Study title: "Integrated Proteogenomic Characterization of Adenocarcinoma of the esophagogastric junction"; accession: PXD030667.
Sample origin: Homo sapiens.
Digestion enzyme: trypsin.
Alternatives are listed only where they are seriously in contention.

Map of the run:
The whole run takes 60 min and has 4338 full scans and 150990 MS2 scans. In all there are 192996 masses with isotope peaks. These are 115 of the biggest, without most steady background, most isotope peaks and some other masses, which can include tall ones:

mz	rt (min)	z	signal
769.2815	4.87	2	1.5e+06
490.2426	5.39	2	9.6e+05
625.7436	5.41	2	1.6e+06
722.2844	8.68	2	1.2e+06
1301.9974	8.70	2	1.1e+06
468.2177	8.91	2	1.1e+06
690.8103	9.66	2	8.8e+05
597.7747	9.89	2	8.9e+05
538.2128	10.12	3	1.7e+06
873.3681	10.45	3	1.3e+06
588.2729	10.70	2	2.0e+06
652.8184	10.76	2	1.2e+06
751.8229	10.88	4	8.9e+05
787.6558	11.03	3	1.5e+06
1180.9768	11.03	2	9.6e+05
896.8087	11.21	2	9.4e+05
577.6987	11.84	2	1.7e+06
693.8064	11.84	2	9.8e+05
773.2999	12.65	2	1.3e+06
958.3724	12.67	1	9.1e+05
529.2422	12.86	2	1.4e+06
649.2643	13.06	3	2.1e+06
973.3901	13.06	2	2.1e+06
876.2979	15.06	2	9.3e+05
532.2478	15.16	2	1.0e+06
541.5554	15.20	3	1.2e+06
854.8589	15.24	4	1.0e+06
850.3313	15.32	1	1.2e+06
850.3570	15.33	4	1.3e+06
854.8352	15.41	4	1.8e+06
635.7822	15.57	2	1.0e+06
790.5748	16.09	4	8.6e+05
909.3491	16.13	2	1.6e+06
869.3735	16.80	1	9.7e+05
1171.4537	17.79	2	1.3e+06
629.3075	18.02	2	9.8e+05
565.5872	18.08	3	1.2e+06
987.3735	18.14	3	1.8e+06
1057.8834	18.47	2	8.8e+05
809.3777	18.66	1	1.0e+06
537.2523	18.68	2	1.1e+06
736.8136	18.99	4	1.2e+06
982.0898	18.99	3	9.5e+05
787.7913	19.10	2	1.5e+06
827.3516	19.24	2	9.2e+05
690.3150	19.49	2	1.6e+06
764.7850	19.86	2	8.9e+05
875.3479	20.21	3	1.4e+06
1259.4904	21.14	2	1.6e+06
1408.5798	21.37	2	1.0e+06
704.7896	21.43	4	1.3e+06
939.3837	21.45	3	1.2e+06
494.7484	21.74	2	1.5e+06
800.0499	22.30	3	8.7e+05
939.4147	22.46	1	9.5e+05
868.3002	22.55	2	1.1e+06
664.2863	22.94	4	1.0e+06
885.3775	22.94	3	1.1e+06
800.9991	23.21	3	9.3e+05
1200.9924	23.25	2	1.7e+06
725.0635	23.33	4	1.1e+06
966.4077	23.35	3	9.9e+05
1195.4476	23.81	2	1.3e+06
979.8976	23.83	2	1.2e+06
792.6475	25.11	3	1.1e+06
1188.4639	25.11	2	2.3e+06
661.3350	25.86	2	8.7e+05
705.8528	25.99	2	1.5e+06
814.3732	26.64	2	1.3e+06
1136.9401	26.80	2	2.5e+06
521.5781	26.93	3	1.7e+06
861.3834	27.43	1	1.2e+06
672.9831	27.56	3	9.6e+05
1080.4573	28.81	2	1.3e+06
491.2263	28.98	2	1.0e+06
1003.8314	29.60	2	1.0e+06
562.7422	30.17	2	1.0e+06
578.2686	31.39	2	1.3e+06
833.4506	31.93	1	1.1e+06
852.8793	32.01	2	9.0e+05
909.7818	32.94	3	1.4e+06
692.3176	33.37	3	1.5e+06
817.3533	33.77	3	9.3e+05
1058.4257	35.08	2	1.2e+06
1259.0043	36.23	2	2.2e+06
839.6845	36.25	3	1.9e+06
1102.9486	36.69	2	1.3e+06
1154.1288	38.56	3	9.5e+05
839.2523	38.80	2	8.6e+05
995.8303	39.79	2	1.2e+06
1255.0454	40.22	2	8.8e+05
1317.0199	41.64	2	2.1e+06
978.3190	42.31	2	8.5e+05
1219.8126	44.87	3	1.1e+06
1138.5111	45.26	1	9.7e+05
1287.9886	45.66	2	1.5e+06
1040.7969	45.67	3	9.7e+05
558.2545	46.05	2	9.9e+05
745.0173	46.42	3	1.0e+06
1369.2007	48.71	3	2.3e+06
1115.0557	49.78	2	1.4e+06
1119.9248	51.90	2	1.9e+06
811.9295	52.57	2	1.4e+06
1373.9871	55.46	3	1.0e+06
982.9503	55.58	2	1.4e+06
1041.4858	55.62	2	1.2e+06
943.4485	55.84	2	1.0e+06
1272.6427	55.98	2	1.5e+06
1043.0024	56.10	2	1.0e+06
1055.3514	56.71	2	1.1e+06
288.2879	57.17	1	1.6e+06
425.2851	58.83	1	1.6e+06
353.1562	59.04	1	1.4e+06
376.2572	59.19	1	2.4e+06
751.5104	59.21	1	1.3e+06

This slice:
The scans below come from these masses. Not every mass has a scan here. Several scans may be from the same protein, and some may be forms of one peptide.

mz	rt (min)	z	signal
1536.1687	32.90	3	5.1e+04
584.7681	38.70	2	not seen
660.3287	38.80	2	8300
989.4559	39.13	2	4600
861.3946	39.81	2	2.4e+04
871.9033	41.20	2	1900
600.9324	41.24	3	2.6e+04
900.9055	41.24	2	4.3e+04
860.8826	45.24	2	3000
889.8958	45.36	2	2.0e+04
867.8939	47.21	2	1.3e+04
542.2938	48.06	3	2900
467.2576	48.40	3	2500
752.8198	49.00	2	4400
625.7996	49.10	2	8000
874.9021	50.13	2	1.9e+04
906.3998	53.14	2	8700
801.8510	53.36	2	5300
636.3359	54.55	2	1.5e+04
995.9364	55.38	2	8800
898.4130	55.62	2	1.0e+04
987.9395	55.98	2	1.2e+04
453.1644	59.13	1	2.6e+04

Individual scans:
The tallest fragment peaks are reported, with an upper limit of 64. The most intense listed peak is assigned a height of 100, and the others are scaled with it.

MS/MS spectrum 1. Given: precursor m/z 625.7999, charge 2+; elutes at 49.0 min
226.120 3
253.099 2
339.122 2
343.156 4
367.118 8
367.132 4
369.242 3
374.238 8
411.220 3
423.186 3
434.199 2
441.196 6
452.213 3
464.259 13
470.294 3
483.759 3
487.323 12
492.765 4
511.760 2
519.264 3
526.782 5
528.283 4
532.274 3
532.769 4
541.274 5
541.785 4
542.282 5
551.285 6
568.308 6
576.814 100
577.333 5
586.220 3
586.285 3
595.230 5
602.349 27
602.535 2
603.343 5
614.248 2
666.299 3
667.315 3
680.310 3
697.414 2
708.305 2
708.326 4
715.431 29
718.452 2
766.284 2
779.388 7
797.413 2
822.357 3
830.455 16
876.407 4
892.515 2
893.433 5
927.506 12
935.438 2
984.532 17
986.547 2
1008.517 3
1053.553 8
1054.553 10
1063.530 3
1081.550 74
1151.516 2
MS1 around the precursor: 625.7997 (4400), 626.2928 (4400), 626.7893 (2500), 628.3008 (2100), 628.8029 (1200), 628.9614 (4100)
Peaks accounted for:
y3	374.238
y4	487.323
y5	602.349
y6	715.431
y7	830.455
y8	927.506
y8^2	464.259
y9	984.532
y9^2	492.765
y10	1151.516
y4-NH3	470.294
y6-H2O	697.414
y9-H2O^2	483.759
y10-H3PO4	1053.553
b3-H3PO4	226.120
b6-H3PO4	551.285
b7-H3PO4	666.299
b8-H3PO4	779.388
b9-H3PO4	893.433
precursor-H3PO4^2	576.814
int PDLD	441.196
y10-H3PO4 13C	1054.553
Best hit: VS[Phospho]GPDLDLNLK, 99%
Protein: Neuroblast differentiation-associated protein AHNAK (AHNAK, Q09666)

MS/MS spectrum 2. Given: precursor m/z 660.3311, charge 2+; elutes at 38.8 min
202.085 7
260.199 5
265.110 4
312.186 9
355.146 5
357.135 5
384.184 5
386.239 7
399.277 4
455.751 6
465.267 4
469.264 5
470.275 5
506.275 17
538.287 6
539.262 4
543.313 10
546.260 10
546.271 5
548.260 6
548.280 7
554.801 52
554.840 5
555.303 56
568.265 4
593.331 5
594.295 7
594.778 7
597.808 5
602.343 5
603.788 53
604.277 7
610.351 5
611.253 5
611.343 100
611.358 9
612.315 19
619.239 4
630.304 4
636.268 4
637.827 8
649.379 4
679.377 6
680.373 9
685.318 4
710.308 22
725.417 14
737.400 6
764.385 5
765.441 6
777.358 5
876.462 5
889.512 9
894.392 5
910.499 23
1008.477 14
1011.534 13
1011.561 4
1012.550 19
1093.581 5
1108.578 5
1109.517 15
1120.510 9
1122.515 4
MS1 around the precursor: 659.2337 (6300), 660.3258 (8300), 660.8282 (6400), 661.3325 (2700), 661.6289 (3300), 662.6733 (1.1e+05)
Peaks accounted for:
y2	260.199
y5	543.313
y6	710.308
y9	1008.477
y10	1109.517
y11^2	603.788
b3	312.186
b6	610.351
b7	777.358
y4-NH3	469.264
y7-H3PO4	725.417
y9-H3PO4	910.499
y9-H3PO4^2	455.751
y10-H3PO4	1011.534
y10-H3PO4^2	506.275
y10-H2O^2	546.260
y11-H3PO4	1108.578
y11-H3PO4^2	554.801
y11-H2O^2	594.778
b6-NH3	593.331
b7-H3PO4	679.377
precursor-H3PO4^2	611.343
int PTGQ	384.184
y11-H3PO4^2 13C	555.303
Best hit: LPTGQIS[Phospho]GPEIK, 99%
Protein: Neuroblast differentiation-associated protein AHNAK (AHNAK, Q09666)

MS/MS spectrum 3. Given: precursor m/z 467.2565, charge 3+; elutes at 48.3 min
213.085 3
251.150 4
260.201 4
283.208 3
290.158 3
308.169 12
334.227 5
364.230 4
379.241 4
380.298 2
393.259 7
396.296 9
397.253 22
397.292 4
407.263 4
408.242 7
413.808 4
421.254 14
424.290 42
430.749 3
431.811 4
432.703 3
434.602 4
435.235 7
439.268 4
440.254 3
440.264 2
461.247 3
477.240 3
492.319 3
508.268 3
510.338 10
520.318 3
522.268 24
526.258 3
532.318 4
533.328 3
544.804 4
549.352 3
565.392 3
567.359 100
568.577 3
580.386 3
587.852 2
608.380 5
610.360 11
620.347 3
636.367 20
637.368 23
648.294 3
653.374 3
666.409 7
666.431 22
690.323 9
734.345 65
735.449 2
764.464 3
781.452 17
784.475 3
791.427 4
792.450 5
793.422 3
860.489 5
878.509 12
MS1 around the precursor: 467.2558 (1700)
Peaks accounted for:
y2	260.201
y3	397.253
y4	510.338
y5	567.359
y6	666.431
y7	781.452
y8	878.509
b4	522.268
b6	734.345
y3-H2O	379.241
y8-H2O	860.489
y8-H2O^2	430.749
b4-H3PO4	424.290
b6-H3PO4	636.367
b7-H3PO4	735.449
b8-H3PO4	792.450
precursor-H3PO4^3	434.602
int PD	213.085
int LH	251.150
int GLH	308.169
int GLHL	421.254
Best hit: KIS[Phospho]IPDVGLHLK, 99%
Protein: Neuroblast differentiation-associated protein AHNAK (AHNAK, Q09666)

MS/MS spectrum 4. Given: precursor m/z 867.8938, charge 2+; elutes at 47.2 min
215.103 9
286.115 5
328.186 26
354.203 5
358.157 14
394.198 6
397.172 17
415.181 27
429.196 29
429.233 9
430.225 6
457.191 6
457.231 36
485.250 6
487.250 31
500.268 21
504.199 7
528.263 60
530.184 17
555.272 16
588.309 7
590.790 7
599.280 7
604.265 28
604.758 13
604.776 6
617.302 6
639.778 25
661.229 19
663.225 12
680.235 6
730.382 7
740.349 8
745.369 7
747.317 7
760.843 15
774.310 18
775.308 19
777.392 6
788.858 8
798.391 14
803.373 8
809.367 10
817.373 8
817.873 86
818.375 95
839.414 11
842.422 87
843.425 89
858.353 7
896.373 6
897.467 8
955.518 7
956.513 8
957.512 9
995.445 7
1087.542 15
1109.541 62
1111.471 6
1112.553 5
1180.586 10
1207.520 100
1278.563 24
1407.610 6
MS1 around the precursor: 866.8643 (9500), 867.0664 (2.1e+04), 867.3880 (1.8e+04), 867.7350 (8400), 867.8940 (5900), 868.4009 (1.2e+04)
Peaks accounted for:
y4	430.225
y5	487.250
y8	896.373
y9	995.445
y11	1207.520
y11^2	604.265
y12	1278.563
y12^2	639.778
y13	1407.610
y14^2	760.843
y15^2	818.375
b2	215.103
b3	328.186
b4	457.231
b5	528.263
b7	740.349
b8	839.414
y8-H3PO4	798.391
y9-H3PO4	897.467
y11-H3PO4	1109.541
y11-H3PO4^2	555.272
y12-H3PO4	1180.586
y12-H3PO4^2	590.790
y15-H2O^2	809.367
a4	429.233
a5	500.268
int DIE	358.157
int DIEA	429.196
Best hit: VDIEAPDVS[Phospho]LEGPEGK, 99%
Protein: Neuroblast differentiation-associated protein AHNAK (AHNAK, Q09666)

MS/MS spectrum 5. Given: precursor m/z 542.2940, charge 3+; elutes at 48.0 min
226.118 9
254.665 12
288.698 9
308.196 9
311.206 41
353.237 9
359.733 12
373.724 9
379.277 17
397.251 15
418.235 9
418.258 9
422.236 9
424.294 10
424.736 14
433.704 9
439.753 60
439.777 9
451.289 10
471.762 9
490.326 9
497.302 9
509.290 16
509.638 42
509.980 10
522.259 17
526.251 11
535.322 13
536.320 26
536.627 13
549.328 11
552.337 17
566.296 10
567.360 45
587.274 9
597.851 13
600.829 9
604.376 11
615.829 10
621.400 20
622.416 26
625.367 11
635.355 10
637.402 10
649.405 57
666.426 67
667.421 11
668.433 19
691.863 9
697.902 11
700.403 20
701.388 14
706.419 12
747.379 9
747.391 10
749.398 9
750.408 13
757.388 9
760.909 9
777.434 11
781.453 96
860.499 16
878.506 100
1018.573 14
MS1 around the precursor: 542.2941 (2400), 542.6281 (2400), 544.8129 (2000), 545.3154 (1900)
Against scan 3, the neutral mass is about 225.11 Da heavier. The peaks in common include scan 3's y3, y5, y6, y7 and y8. Shifted by that mass: scan 3's b4 to 747.379 (b6 here).
Peaks accounted for:
y3	397.251
y5	567.360
y6	666.426
y7	781.453
y8	878.506
y8^2	439.753
b2	226.118
b6	747.379
y8-H2O	860.499
b5-H3PO4	536.320
b6-H3PO4	649.405
b10-H3PO4^2	509.290
precursor-H3PO4^3	509.638
precursor-NH3^3	536.627
Best hit: PQKIS[Phospho]IPDVGLHLK, 99%
Protein: Neuroblast differentiation-associated protein AHNAK (AHNAK, Q09666)

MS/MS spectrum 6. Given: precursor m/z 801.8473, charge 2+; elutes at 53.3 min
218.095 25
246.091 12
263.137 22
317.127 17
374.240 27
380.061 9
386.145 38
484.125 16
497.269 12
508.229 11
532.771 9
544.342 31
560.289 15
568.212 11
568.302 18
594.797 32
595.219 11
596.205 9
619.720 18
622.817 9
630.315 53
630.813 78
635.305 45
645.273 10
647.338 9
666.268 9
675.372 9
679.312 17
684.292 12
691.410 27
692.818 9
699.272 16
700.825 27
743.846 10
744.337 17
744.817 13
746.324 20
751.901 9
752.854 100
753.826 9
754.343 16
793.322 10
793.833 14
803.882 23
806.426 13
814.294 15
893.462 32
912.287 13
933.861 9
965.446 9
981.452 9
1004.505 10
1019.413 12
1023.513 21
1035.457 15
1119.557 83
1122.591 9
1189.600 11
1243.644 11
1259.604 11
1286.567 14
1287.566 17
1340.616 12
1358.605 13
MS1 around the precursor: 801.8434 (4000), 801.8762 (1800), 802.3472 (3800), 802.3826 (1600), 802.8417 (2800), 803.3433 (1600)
Peaks accounted for:
y3	374.240
y5	544.342
y6	691.410
y7	806.426
y8	893.462
y10	1119.557
y10^2	560.289
y11	1286.567
y12^2	679.312
y13^2	744.817
b2	246.091
b3	317.127
b4	484.125
b8	912.287
y9-H2O	1004.505
y11-H3PO4^2	594.797
y12-H3PO4	1259.604
y12-H3PO4^2	630.315
b4-H3PO4	386.145
b7-H3PO4	699.272
b8-H3PO4	814.294
b13-H3PO4	1358.605
a2	218.095
precursor-H3PO4^2	752.854
precursor-NH3^2	793.322
y12-H3PO4^2 13C	630.813
y11 13C	1287.566
Best hit: NMAS[Phospho]PESDFGINLK, 99%
Protein: Neuroblast differentiation-associated protein AHNAK (AHNAK, Q09666)

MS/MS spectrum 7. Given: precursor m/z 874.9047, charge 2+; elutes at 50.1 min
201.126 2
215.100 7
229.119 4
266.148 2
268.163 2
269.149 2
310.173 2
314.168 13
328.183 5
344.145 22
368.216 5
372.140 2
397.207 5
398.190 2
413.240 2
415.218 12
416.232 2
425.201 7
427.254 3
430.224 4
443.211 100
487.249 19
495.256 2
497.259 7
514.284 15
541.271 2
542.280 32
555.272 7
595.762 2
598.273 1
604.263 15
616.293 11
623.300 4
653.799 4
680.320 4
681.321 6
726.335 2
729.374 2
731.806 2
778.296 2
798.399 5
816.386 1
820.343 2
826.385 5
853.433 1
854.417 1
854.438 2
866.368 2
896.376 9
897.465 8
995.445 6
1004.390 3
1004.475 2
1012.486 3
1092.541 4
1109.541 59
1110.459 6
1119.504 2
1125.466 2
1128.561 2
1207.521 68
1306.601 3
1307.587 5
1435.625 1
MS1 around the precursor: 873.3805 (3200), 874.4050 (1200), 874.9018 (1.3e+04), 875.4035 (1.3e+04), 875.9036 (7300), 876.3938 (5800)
Peaks accounted for:
y4	430.224
y5	487.249
y6	616.293
y7	729.374
y8	896.376
y9	995.445
y10	1110.459
y11	1207.521
y11^2	604.263
y12	1306.601
y12^2	653.799
y13	1435.625
b2	215.100
b3	314.168
b4	443.211
b5	542.280
b8	853.433
y6-H2O	598.273
y8-H3PO4	798.399
y9-H3PO4	897.465
y10-H3PO4	1012.486
y11-H3PO4	1109.541
y11-H3PO4^2	555.272
y11-NH3^2	595.762
b4-H2O	425.201
a4	415.218
a5	514.284
int VE	229.119
int VEV-H2O	310.173
int VEV	328.183
int DVE	344.145
int LEGP	397.207
b8 13C	854.438
Best hit: VDVEVPDVS[Phospho]LEGPEGK, 99%
Protein: Neuroblast differentiation-associated protein AHNAK (AHNAK, Q09666)

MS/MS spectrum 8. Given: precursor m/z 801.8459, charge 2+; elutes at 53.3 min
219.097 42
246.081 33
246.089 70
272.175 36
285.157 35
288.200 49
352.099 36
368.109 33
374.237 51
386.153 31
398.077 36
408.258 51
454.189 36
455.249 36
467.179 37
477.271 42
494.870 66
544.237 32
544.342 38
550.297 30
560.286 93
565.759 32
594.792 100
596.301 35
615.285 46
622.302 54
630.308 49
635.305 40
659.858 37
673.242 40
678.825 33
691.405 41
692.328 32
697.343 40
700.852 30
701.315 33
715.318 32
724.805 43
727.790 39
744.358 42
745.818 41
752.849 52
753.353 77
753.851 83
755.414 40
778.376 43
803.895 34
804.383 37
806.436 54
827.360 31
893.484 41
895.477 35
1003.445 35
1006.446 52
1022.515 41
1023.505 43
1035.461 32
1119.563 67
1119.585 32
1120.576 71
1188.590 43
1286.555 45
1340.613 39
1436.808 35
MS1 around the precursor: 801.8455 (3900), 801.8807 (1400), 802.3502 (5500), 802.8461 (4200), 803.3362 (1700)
The same precursor as scan 6 and at about the same time. The peaks in common include that scan's b2, y3, y5, y6, y7, y10, y10^2 and y11.
Peaks accounted for:
y3	374.237
y5	544.342
y6	691.405
y7	806.436
y9	1022.515
y10	1119.563
y10^2	560.286
y11	1286.555
b2	246.089
y11-H3PO4	1188.590
y11-H3PO4^2	594.792
y12-H3PO4^2	630.308
b4-H3PO4	386.153
precursor-H3PO4^2	752.849
precursor-H3PO4^2 13C	753.353
precursor-H3PO4^2 13C2	753.851
y10 13C	1120.576
Best hit: NMAS[Phospho]PESDFGINLK, 99%
Protein: Neuroblast differentiation-associated protein AHNAK (AHNAK, Q09666)

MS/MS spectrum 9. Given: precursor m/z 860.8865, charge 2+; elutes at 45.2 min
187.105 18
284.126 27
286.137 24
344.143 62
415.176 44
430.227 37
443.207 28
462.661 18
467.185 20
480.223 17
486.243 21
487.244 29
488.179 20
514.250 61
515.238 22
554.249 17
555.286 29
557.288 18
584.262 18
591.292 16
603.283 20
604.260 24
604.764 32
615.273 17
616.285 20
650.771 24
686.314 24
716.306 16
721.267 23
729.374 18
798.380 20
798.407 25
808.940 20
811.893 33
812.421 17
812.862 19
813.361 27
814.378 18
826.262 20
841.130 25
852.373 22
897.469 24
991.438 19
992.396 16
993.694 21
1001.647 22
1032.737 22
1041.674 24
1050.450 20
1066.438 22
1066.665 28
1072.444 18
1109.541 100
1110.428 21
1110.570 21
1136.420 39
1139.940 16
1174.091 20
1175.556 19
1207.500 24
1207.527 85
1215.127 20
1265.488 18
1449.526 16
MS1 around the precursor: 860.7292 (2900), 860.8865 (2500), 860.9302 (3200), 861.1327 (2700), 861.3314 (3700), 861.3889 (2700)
Peaks accounted for:
y4	430.227
y5	487.244
y6	616.285
y7	729.374
y11	1207.527
y11^2	604.260
b4	443.207
b5	514.250
b9	992.396
y8-H3PO4	798.407
y9-H3PO4	897.469
y11-H3PO4	1109.541
y11-H3PO4^2	555.286
a2	187.105
precursor-H3PO4^2	811.893
precursor-NH3^2	852.373
int DID	344.143
y11^2 13C	604.764
Best hit: VDIDAPDVS[Phospho]IEGPDAK, 99%
Protein: Neuroblast differentiation-associated protein AHNAK (AHNAK, Q09666)

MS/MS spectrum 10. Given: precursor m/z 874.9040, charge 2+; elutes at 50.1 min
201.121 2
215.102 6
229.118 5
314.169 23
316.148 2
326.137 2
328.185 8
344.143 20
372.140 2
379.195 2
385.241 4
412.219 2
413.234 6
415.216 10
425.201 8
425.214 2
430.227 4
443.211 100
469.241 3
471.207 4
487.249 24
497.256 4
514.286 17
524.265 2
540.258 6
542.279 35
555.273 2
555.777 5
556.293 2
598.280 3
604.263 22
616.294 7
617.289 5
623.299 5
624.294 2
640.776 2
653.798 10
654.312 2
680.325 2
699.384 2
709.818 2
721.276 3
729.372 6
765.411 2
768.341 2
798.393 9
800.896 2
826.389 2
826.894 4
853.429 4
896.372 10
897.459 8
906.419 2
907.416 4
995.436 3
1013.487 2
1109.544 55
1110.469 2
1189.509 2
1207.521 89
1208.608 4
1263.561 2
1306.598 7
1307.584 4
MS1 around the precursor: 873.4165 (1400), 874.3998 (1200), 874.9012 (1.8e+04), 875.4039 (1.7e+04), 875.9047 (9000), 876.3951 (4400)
Same precursor as scan 7 and at about the same time. Shared peaks include that scan's y7, y8, y9, y10, y11, y11^2, y12 and y12^2.
Peaks accounted for:
y4	430.227
y5	487.249
y6	616.294
y7	729.372
y8	896.372
y9	995.436
y10	1110.469
y11	1207.521
y11^2	604.263
y12	1306.598
y12^2	653.798
b2	215.102
b3	314.169
b4	443.211
b5	542.279
b8	853.429
y3-NH3	316.148
y4-H2O	412.219
y5-H2O	469.241
y6-H2O	598.280
y8-H3PO4	798.393
y9-H3PO4	897.459
y11-H3PO4	1109.544
y11-H2O	1189.509
y11-H3PO4^2	555.273
y12-H3PO4	1208.608
b4-H2O	425.201
b5-H2O	524.265
a4	415.216
a5	514.286
int VE-CO	201.121
int VE	229.118
int VEV	328.185
int DVE	344.143
int PDVS[Phospho]LE	721.276
Best hit: VDVEVPDVS[Phospho]LEGPEGK, 99%
Protein: Neuroblast differentiation-associated protein AHNAK (AHNAK, Q09666)

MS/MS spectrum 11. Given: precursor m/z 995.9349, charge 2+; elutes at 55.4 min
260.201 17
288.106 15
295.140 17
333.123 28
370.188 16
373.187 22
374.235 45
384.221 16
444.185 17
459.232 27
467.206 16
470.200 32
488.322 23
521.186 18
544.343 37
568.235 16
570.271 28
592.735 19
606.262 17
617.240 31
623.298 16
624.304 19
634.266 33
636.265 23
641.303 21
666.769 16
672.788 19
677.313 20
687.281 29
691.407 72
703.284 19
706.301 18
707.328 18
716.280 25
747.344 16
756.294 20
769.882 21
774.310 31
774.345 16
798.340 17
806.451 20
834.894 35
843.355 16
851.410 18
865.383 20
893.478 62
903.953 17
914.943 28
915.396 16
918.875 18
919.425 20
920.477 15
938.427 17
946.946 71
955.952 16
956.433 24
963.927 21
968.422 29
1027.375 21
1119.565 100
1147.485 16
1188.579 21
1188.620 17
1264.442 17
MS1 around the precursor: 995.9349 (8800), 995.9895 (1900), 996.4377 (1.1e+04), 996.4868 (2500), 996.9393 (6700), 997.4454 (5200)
Against scan 6, the neutral mass is about 388.18 Da heavier. Shared peaks include scan 6's y3, y5, y6, y8 and y10. Moved by the same mass: scan 6's b2 to 634.266 (b6 here).
Peaks accounted for:
y2	260.201
y3	374.235
y5	544.343
y6	691.407
y7	806.451
y8	893.478
y10	1119.565
b4	373.187
b6	634.266
y11-H3PO4	1188.579
b5-NH3	470.200
b6-CH4SO	570.271
b6-NH3	617.240
b7-CH4SO	641.303
b7-H2O	687.281
b8-H3PO4	774.310
precursor-H3PO4^2	946.946
int NM[Oxidation]A	333.123
Best hit: GPAFNM[Oxidation]AS[Phospho]PESDFGINLK, 99%
Protein: Neuroblast differentiation-associated protein AHNAK (AHNAK, Q09666)

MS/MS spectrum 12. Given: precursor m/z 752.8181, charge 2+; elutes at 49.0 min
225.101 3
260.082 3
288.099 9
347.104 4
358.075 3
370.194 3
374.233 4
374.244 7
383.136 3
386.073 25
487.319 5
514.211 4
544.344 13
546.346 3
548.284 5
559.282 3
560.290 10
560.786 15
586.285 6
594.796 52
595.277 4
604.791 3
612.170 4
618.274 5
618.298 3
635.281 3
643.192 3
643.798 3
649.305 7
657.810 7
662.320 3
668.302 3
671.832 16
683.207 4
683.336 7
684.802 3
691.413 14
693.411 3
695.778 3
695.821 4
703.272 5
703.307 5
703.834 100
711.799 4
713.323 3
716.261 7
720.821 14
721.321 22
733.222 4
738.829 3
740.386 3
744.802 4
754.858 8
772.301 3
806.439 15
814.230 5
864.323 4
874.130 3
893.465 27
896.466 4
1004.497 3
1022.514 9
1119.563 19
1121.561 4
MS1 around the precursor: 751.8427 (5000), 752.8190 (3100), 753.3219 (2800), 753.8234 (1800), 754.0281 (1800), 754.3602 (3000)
Relative to scan 11, this peptide measures about 486.23 Da lighter. The peaks in common include scan 11's y3, y5, y6, y7, y8 and y10.
Peaks accounted for:
y3	374.244
y4	487.319
y5	544.344
y6	691.413
y7	806.439
y8	893.465
y9	1022.514
y10	1119.563
y10^2	560.290
y11^2	643.798
b3	386.073
b5	612.170
b7	814.230
y9-H2O	1004.497
y11-H3PO4^2	594.796
y11-NH3^2	635.281
b3-H3PO4	288.099
b7-H3PO4	716.261
precursor-H3PO4^2	703.834
precursor-CH4SO^2	720.821
precursor-CH4SO^2 13C	721.321
Best hit: M[Oxidation]AS[Phospho]PESDFGINLK, 99%
Protein: Neuroblast differentiation-associated protein AHNAK (AHNAK, Q09666)

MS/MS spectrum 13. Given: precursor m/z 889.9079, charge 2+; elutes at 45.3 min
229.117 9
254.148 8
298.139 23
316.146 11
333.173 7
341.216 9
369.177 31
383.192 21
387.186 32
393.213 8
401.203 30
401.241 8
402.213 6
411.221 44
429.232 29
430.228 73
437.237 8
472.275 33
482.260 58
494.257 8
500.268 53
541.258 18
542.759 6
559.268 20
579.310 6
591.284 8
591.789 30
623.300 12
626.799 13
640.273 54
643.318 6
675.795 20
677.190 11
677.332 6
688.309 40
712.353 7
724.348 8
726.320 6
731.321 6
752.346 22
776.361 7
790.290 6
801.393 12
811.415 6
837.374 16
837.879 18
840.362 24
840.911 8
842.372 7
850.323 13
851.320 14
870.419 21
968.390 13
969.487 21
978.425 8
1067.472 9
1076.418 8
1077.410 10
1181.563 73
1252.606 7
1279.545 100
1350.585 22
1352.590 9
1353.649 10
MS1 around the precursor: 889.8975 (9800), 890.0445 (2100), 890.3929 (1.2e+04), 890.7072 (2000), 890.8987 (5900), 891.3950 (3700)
Peaks accounted for:
y3	333.173
y4	430.228
y5	559.268
y6	688.309
y7	801.393
y8	968.390
y9	1067.472
y11	1279.545
y11^2	640.273
y12	1350.585
y12^2	675.795
y13^2	726.320
b2	229.117
b4	429.232
b5	500.268
b7	712.353
b8	811.415
b9	978.425
y3-NH3	316.146
y5-H2O	541.258
y8-H3PO4	870.419
y9-H3PO4	969.487
y10-H3PO4^2	542.759
y11-H3PO4	1181.563
y11-H3PO4^2	591.284
y12-H3PO4	1252.606
y12-H3PO4^2	626.799
y13-H3PO4	1353.649
y13-H3PO4^2	677.332
b4-H2O	411.221
b5-H2O	482.260
b6-H2O	579.310
a5	472.275
precursor-H3PO4^2	840.911
int APDV	383.192
int DVTA	387.186
Best hit: IDVTAPDVS[Phospho]IEEPEGK, 99%
Protein: Neuroblast differentiation-associated protein AHNAK (AHNAK, Q09666)

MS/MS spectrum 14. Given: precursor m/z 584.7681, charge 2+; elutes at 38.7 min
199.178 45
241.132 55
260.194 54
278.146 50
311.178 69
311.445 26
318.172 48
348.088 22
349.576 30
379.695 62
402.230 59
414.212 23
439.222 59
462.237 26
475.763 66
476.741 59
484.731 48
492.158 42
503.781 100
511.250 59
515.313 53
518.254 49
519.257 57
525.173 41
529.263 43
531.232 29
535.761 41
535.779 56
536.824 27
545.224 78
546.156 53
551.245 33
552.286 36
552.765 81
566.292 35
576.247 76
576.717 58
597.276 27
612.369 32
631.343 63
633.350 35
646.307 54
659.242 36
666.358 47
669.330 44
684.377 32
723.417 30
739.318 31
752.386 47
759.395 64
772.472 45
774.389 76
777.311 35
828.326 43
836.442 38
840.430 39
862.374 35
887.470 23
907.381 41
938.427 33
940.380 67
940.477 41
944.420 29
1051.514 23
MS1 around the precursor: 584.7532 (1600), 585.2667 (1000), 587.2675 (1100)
Peaks accounted for:
y4	402.230
y5	515.313
y9^2	511.250
b4	525.173
b6-H3PO4	669.330
b8-H2O	907.381
precursor-H3PO4^2	535.779
precursor-NH3^2	576.247
Best hit: M[Oxidation]PS[Phospho]LEISAPK, 90%
Protein: Neuroblast differentiation-associated protein AHNAK (AHNAK, Q09666)

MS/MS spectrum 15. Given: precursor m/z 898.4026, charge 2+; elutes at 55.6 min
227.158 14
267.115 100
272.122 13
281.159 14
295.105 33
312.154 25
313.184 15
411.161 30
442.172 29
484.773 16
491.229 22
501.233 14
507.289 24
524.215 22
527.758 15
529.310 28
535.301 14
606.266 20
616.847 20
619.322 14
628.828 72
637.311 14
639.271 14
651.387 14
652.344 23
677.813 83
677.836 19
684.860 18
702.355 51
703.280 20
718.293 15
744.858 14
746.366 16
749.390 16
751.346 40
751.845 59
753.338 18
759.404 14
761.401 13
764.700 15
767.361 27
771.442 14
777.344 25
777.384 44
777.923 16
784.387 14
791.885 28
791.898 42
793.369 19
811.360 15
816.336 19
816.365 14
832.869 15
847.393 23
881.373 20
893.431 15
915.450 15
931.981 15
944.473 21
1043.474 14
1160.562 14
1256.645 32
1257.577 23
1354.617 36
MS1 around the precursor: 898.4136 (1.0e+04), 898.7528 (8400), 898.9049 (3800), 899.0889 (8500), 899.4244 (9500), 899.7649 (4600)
Peaks accounted for:
y3	411.161
y5	652.344
y6	767.361
y8	1043.474
y10	1257.577
y11	1354.617
y11^2	677.813
y12^2	751.346
y13^2	832.869
b2	295.105
b3	442.172
b6	753.338
y3-H3PO4	313.184
y11-H3PO4	1256.645
y11-H3PO4^2	628.828
y12-H3PO4^2	702.355
b13-H2O^2	816.336
a2	267.115
int PDV	312.154
y12^2 13C	751.845
Best hit: MYFPDVEFDIKS[Phospho]PK, 99%
Protein: Neuroblast differentiation-associated protein AHNAK (AHNAK, Q09666)

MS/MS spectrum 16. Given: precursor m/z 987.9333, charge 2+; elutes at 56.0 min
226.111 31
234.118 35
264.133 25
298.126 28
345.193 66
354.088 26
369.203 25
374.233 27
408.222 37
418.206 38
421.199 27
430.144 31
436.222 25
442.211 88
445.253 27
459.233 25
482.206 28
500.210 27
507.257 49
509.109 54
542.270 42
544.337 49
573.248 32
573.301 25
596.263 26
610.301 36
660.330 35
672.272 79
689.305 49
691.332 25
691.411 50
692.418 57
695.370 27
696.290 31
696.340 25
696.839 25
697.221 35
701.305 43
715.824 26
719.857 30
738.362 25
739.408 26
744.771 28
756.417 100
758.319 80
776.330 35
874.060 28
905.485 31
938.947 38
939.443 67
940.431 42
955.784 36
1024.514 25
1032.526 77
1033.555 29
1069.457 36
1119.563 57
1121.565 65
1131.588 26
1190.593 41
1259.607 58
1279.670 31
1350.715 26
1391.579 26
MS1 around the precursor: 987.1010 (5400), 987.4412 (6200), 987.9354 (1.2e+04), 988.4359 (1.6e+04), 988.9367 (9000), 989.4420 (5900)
Compared with scan 6, this peptide measures about 372.17 Da heavier. Shared peaks include scan 6's y6 and y10. Moved by the same mass: scan 6's b3 to 689.305 (b7 here).
Peaks accounted for:
y6	691.411
y10	1119.563
b7	689.305
b7-NH3	672.272
b8-H3PO4	758.319
precursor-H3PO4^2	938.947
precursor-H3PO4^2 13C	939.443
Best hit: GPAFNMAS[Phospho]PESDFGINLK, 90%
Protein: Neuroblast differentiation-associated protein AHNAK (AHNAK, Q09666)

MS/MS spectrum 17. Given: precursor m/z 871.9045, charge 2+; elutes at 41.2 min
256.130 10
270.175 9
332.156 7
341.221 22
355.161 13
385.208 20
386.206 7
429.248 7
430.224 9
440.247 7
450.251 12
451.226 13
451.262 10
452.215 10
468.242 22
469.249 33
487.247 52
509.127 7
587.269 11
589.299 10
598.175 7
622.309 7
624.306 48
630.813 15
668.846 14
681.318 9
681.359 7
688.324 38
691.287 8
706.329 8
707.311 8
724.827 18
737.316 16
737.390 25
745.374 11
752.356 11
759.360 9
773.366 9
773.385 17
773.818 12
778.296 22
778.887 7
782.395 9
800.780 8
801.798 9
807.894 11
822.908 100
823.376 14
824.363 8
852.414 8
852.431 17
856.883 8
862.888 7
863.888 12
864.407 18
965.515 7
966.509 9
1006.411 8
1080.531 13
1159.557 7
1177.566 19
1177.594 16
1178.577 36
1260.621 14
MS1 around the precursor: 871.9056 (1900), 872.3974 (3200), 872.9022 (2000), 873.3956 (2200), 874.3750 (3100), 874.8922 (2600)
Peaks accounted for:
y4	430.224
y5	487.247
y6	624.306
y7	737.390
y8	852.414
y9	965.515
y10	1080.531
y11	1177.594
y11^2	589.299
y13^2	737.316
b4	385.208
b7	778.296
b9	1006.411
y5-H2O	469.249
y11-H2O	1159.557
y12-H3PO4	1260.621
y12-H3PO4^2	630.813
y13-H3PO4^2	688.324
y15-H3PO4^2	773.385
b5-H3PO4	468.242
precursor-H3PO4^2	822.908
precursor-H2O^2	862.888
int DT[Phospho]PD	509.127
Best hit: VGIDT[Phospho]PDIDIHGPEGK, 99%
Protein: Neuroblast differentiation-associated protein AHNAK (AHNAK, Q09666)

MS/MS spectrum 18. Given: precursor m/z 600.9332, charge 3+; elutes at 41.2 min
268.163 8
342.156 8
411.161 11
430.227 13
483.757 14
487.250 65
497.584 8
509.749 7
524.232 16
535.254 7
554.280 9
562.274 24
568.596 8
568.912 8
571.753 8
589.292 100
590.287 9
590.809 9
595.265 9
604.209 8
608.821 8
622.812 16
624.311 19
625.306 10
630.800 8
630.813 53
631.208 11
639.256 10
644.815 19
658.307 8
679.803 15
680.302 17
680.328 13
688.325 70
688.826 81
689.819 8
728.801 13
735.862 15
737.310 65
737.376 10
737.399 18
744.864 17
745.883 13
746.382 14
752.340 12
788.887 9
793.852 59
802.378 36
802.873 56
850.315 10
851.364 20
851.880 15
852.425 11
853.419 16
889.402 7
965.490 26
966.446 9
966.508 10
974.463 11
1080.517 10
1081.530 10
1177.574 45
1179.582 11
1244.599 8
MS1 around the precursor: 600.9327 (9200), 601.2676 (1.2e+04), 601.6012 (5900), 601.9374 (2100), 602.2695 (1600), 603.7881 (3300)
Peaks accounted for:
y4	430.227
y5	487.250
y6	624.311
y7	737.399
y8	852.425
y9	965.490
y10	1080.517
y11	1177.574
y11^2	589.292
y12^2	679.803
y13^2	737.310
y14^2	793.852
y15^2	851.364
y12-H3PO4^2	630.813
y13-H3PO4^2	688.325
y13-NH3^2	728.801
y14-H3PO4^2	744.864
y15-H3PO4^2	802.378
b9-H3PO4	966.446
precursor-NH3^3	595.265
int PDIDI	554.280
y12^2 13C	680.302
y13-H3PO4^2 13C	688.826
y15-H3PO4^2 13C	802.873
y10 13C	1081.530
Best hit: VDIDT[Phospho]PDIDIHGPEGK, 99%
Protein: Neuroblast differentiation-associated protein AHNAK (AHNAK, Q09666)

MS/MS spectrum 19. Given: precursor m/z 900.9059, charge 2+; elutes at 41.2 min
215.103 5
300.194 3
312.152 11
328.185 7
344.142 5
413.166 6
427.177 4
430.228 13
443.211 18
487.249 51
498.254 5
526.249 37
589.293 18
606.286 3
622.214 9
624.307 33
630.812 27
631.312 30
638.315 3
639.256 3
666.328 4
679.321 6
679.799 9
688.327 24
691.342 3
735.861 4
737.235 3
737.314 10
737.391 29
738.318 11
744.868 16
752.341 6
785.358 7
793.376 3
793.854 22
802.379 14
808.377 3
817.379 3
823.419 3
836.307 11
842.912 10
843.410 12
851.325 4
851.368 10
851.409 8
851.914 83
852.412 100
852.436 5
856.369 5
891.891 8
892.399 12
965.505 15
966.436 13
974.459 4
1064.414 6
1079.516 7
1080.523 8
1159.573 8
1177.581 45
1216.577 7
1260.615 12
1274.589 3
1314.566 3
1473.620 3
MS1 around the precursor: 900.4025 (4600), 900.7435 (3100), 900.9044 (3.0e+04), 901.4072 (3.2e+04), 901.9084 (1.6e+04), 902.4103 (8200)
Same neutral mass as scan 18, at another charge and at about the same time. Recurring here: scan 18's y9, y10, y11, y11^2, y12^2, y13^2, y14^2 and y15^2.
Peaks accounted for:
y4	430.228
y5	487.249
y6	624.307
y7	737.391
y8	852.412
y9	965.505
y10	1080.523
y11	1177.581
y11^2	589.293
y12^2	679.799
y13	1473.620
y13^2	737.314
y14^2	793.854
y15^2	851.368
b2	215.103
b3	328.185
b4	443.211
b7	836.307
b9	1064.414
b11	1314.566
y11-H2O	1159.573
y12-H3PO4	1260.615
y12-H3PO4^2	630.812
y13-H3PO4^2	688.327
y14-H3PO4^2	744.868
y15-H3PO4^2	802.379
b5-H3PO4	526.249
b8-H3PO4	851.409
b9-H3PO4	966.436
b10-H3PO4	1079.516
b11-H3PO4	1216.577
a3	300.194
precursor-H3PO4^2	851.914
precursor-H2O^2	891.891
int DID	344.142
int PDIDIH	691.342
y12-H3PO4^2 13C	631.312
precursor-H2O^2 13C	892.399
Best hit: VDIDT[Phospho]PDIDIHGPEGK, 99%
Protein: Neuroblast differentiation-associated protein AHNAK (AHNAK, Q09666)

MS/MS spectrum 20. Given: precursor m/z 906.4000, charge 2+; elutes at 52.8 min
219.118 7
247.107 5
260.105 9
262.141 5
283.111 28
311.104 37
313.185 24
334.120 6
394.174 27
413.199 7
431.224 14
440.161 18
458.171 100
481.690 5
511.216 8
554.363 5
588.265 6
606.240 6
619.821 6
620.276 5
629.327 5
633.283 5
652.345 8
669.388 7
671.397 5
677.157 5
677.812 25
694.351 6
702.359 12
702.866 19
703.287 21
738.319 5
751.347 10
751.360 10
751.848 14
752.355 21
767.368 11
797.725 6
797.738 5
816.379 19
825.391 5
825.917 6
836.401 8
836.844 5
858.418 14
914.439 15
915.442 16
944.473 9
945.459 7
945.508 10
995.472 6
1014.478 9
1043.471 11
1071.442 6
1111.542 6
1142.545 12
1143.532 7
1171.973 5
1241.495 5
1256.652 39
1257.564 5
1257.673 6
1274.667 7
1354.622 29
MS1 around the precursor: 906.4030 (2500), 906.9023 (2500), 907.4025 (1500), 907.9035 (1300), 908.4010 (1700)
Against scan 15, this peptide measures about 15.99 Da heavier. The peaks in common include that scan's y5, y6, y8, y10, y11, y11^2 and y12^2. Shifted by that mass: scan 15's b2 to 311.104, b3 to 458.171.
Peaks accounted for:
y5	652.345
y6	767.368
y7	914.439
y8	1043.471
y9	1142.545
y10	1257.564
y11	1354.622
y11^2	677.812
y12^2	751.347
b2	311.104
b3	458.171
y3-H3PO4	313.185
y5-H3PO4	554.363
y6-H3PO4	669.388
y8-H3PO4	945.508
y10-H2O^2	620.276
y11-H3PO4	1256.652
y12-H3PO4^2	702.359
b2-CH4SO	247.107
b3-CH4SO	394.174
b3-H2O	440.161
a2	283.111
int PDVEF	588.265
int PDVEFD	703.287
y12-H3PO4^2 13C	702.866
y12^2 13C	751.848
y12^2 13C2	752.355
y7 13C	915.442
Best hit: M[Oxidation]YFPDVEFDIKS[Phospho]PK, 99%
Protein: Neuroblast differentiation-associated protein AHNAK (AHNAK, Q09666)

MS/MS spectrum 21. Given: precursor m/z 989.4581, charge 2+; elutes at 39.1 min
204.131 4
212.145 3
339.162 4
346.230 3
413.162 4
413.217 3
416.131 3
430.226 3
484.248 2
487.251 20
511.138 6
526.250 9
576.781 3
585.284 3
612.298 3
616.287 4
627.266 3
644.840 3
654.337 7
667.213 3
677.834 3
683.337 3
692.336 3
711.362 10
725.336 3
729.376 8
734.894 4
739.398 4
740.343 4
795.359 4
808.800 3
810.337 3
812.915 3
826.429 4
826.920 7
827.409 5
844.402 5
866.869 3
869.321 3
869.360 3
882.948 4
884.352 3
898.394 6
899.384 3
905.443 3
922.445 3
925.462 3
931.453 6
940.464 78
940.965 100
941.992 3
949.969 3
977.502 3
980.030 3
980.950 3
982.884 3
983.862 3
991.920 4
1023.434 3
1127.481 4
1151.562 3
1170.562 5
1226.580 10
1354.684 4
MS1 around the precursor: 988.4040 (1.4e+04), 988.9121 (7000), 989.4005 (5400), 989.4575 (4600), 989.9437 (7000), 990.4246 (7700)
Peaks accounted for:
y2	204.131
y4	430.226
y5	487.251
y6	616.287
y7	729.376
y8	844.402
y11^2	585.284
y12	1226.580
y13	1354.684
y13^2	677.834
b4	511.138
y9-H2O	925.462
y11-NH3^2	576.781
y16-NH3^2	866.869
b4-H3PO4	413.162
b5-H3PO4	526.250
b6-H3PO4	654.337
b7-H3PO4	711.362
b11-H3PO4	1151.562
precursor-H3PO4^2	940.464
precursor-NH3^2	980.950
precursor-H3PO4^2 13C	940.965
Best hit: VES[Phospho]DLKGPEVDIEGPEGK, 99%
Protein: Neuroblast differentiation-associated protein AHNAK (AHNAK, Q09666)

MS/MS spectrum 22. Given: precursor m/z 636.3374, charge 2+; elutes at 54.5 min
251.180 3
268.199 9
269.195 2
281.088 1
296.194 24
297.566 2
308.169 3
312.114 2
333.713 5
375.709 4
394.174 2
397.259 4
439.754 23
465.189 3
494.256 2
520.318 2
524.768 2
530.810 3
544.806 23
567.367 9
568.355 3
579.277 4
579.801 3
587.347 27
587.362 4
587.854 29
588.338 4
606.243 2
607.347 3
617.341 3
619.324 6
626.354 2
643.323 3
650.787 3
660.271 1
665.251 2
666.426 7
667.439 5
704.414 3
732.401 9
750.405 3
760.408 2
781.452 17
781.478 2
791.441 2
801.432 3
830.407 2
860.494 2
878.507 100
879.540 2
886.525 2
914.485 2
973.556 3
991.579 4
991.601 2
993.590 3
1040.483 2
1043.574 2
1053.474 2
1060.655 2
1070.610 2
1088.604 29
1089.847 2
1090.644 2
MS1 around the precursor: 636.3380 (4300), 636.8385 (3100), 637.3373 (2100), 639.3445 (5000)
Relative to scan 3, this peptide measures about 128.09 Da lighter. Recurring here: that scan's y3, y5, y6, y7 and y8. Moved by the same mass: scan 3's b4 to 394.174 (b3 here), b6 to 606.243 (b5 here).
Peaks accounted for:
y3	397.259
y5	567.367
y6	666.426
y6^2	333.713
y7	781.452
y8	878.507
y8^2	439.754
y9	991.601
y10^2	579.801
b2	281.088
b3	394.174
b5	606.243
y8-H2O	860.494
y10-H3PO4^2	530.810
b3-H3PO4	296.194
b6-H3PO4	607.347
precursor-H3PO4^2	587.347
int GLH	308.169
precursor-H3PO4^2 13C	587.854
Best hit: IS[Phospho]IPDVGLHLK, 99%
Protein: Neuroblast differentiation-associated protein AHNAK (AHNAK, Q09666)

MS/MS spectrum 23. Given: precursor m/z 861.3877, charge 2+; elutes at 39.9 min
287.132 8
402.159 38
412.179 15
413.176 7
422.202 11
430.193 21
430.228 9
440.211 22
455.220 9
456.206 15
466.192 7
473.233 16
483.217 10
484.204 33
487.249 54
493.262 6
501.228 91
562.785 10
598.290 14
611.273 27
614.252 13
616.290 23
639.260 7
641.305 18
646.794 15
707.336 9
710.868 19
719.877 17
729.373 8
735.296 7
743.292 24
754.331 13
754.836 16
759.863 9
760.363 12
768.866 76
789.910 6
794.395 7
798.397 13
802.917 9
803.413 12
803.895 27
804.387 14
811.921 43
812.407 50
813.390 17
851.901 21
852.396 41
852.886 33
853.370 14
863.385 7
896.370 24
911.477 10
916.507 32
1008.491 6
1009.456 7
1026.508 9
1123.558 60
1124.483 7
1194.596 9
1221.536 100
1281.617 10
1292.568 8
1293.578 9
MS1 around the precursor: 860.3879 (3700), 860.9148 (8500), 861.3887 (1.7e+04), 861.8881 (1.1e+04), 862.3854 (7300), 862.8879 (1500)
Peaks accounted for:
y4	430.228
y5	487.249
y6	616.290
y7	729.373
y8	896.370
y9	1009.456
y10	1124.483
y11	1221.536
y11^2	611.273
y12	1292.568
y12^2	646.794
y14^2	754.331
b4	430.193
b5	501.228
b6	598.290
y8-H3PO4	798.397
y9-H3PO4	911.477
y10-H3PO4	1026.508
y11-H3PO4	1123.558
y12-H3PO4	1194.596
b4-H2O	412.179
b5-H2O	483.217
b5-NH3	484.204
b10-H3PO4	1008.491
a5	473.233
int TNA	287.132
int DTNA	402.159
int PDLS[Phospho]LE	735.296
y14^2 13C	754.836
y12 13C	1293.578
Best hit: VDTNAPDLS[Phospho]LEGPEGK, 99%
Protein: Neuroblast differentiation-associated protein AHNAK (AHNAK, Q09666)

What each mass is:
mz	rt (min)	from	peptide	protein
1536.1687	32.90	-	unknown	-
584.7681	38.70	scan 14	M[Oxidation]PS[Phospho]LEISAPK	AHNAK
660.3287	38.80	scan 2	LPTGQIS[Phospho]GPEIK	AHNAK
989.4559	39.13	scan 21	VES[Phospho]DLKGPEVDIEGPEGK	AHNAK
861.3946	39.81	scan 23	VDTNAPDLS[Phospho]LEGPEGK	AHNAK
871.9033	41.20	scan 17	VGIDT[Phospho]PDIDIHGPEGK	AHNAK
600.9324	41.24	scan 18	VDIDT[Phospho]PDIDIHGPEGK	AHNAK
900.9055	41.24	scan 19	VDIDT[Phospho]PDIDIHGPEGK	AHNAK
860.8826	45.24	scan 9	VDIDAPDVS[Phospho]IEGPDAK	AHNAK
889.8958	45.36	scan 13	IDVTAPDVS[Phospho]IEEPEGK	AHNAK
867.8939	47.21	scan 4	VDIEAPDVS[Phospho]LEGPEGK	AHNAK
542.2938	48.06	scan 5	PQKIS[Phospho]IPDVGLHLK	AHNAK
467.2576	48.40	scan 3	KIS[Phospho]IPDVGLHLK	AHNAK
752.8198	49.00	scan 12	M[Oxidation]AS[Phospho]PESDFGINLK	AHNAK
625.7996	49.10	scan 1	VS[Phospho]GPDLDLNLK	AHNAK
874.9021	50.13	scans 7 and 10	VDVEVPDVS[Phospho]LEGPEGK	AHNAK
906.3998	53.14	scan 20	M[Oxidation]YFPDVEFDIKS[Phospho]PK	AHNAK
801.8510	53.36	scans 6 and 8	NMAS[Phospho]PESDFGINLK	AHNAK
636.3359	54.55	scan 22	IS[Phospho]IPDVGLHLK	AHNAK
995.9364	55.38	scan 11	GPAFNM[Oxidation]AS[Phospho]PESDFGINLK	AHNAK
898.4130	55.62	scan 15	MYFPDVEFDIKS[Phospho]PK	AHNAK
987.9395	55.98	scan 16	GPAFNMAS[Phospho]PESDFGINLK	AHNAK
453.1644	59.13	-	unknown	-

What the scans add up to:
- Scans 1, 2, 3, 4, 5, 6, 7, 8, 9, 10, 11, 12, 13, 14, 15, 16, 17, 18, 19, 20, 21, 22 and 23: 18 peptides of Neuroblast differentiation-associated protein AHNAK (AHNAK, Q09666). These scans cover residues 785-800, 1034-1049, 1162-1177, 1290-1305, 1448-1461, 4096-4111, 4352-4367, 4484-4501, 4560-4575, 4906-4915, 5088-5101, 5297-5307, 5513-5524 and 5545-5562 of its 5890 residues.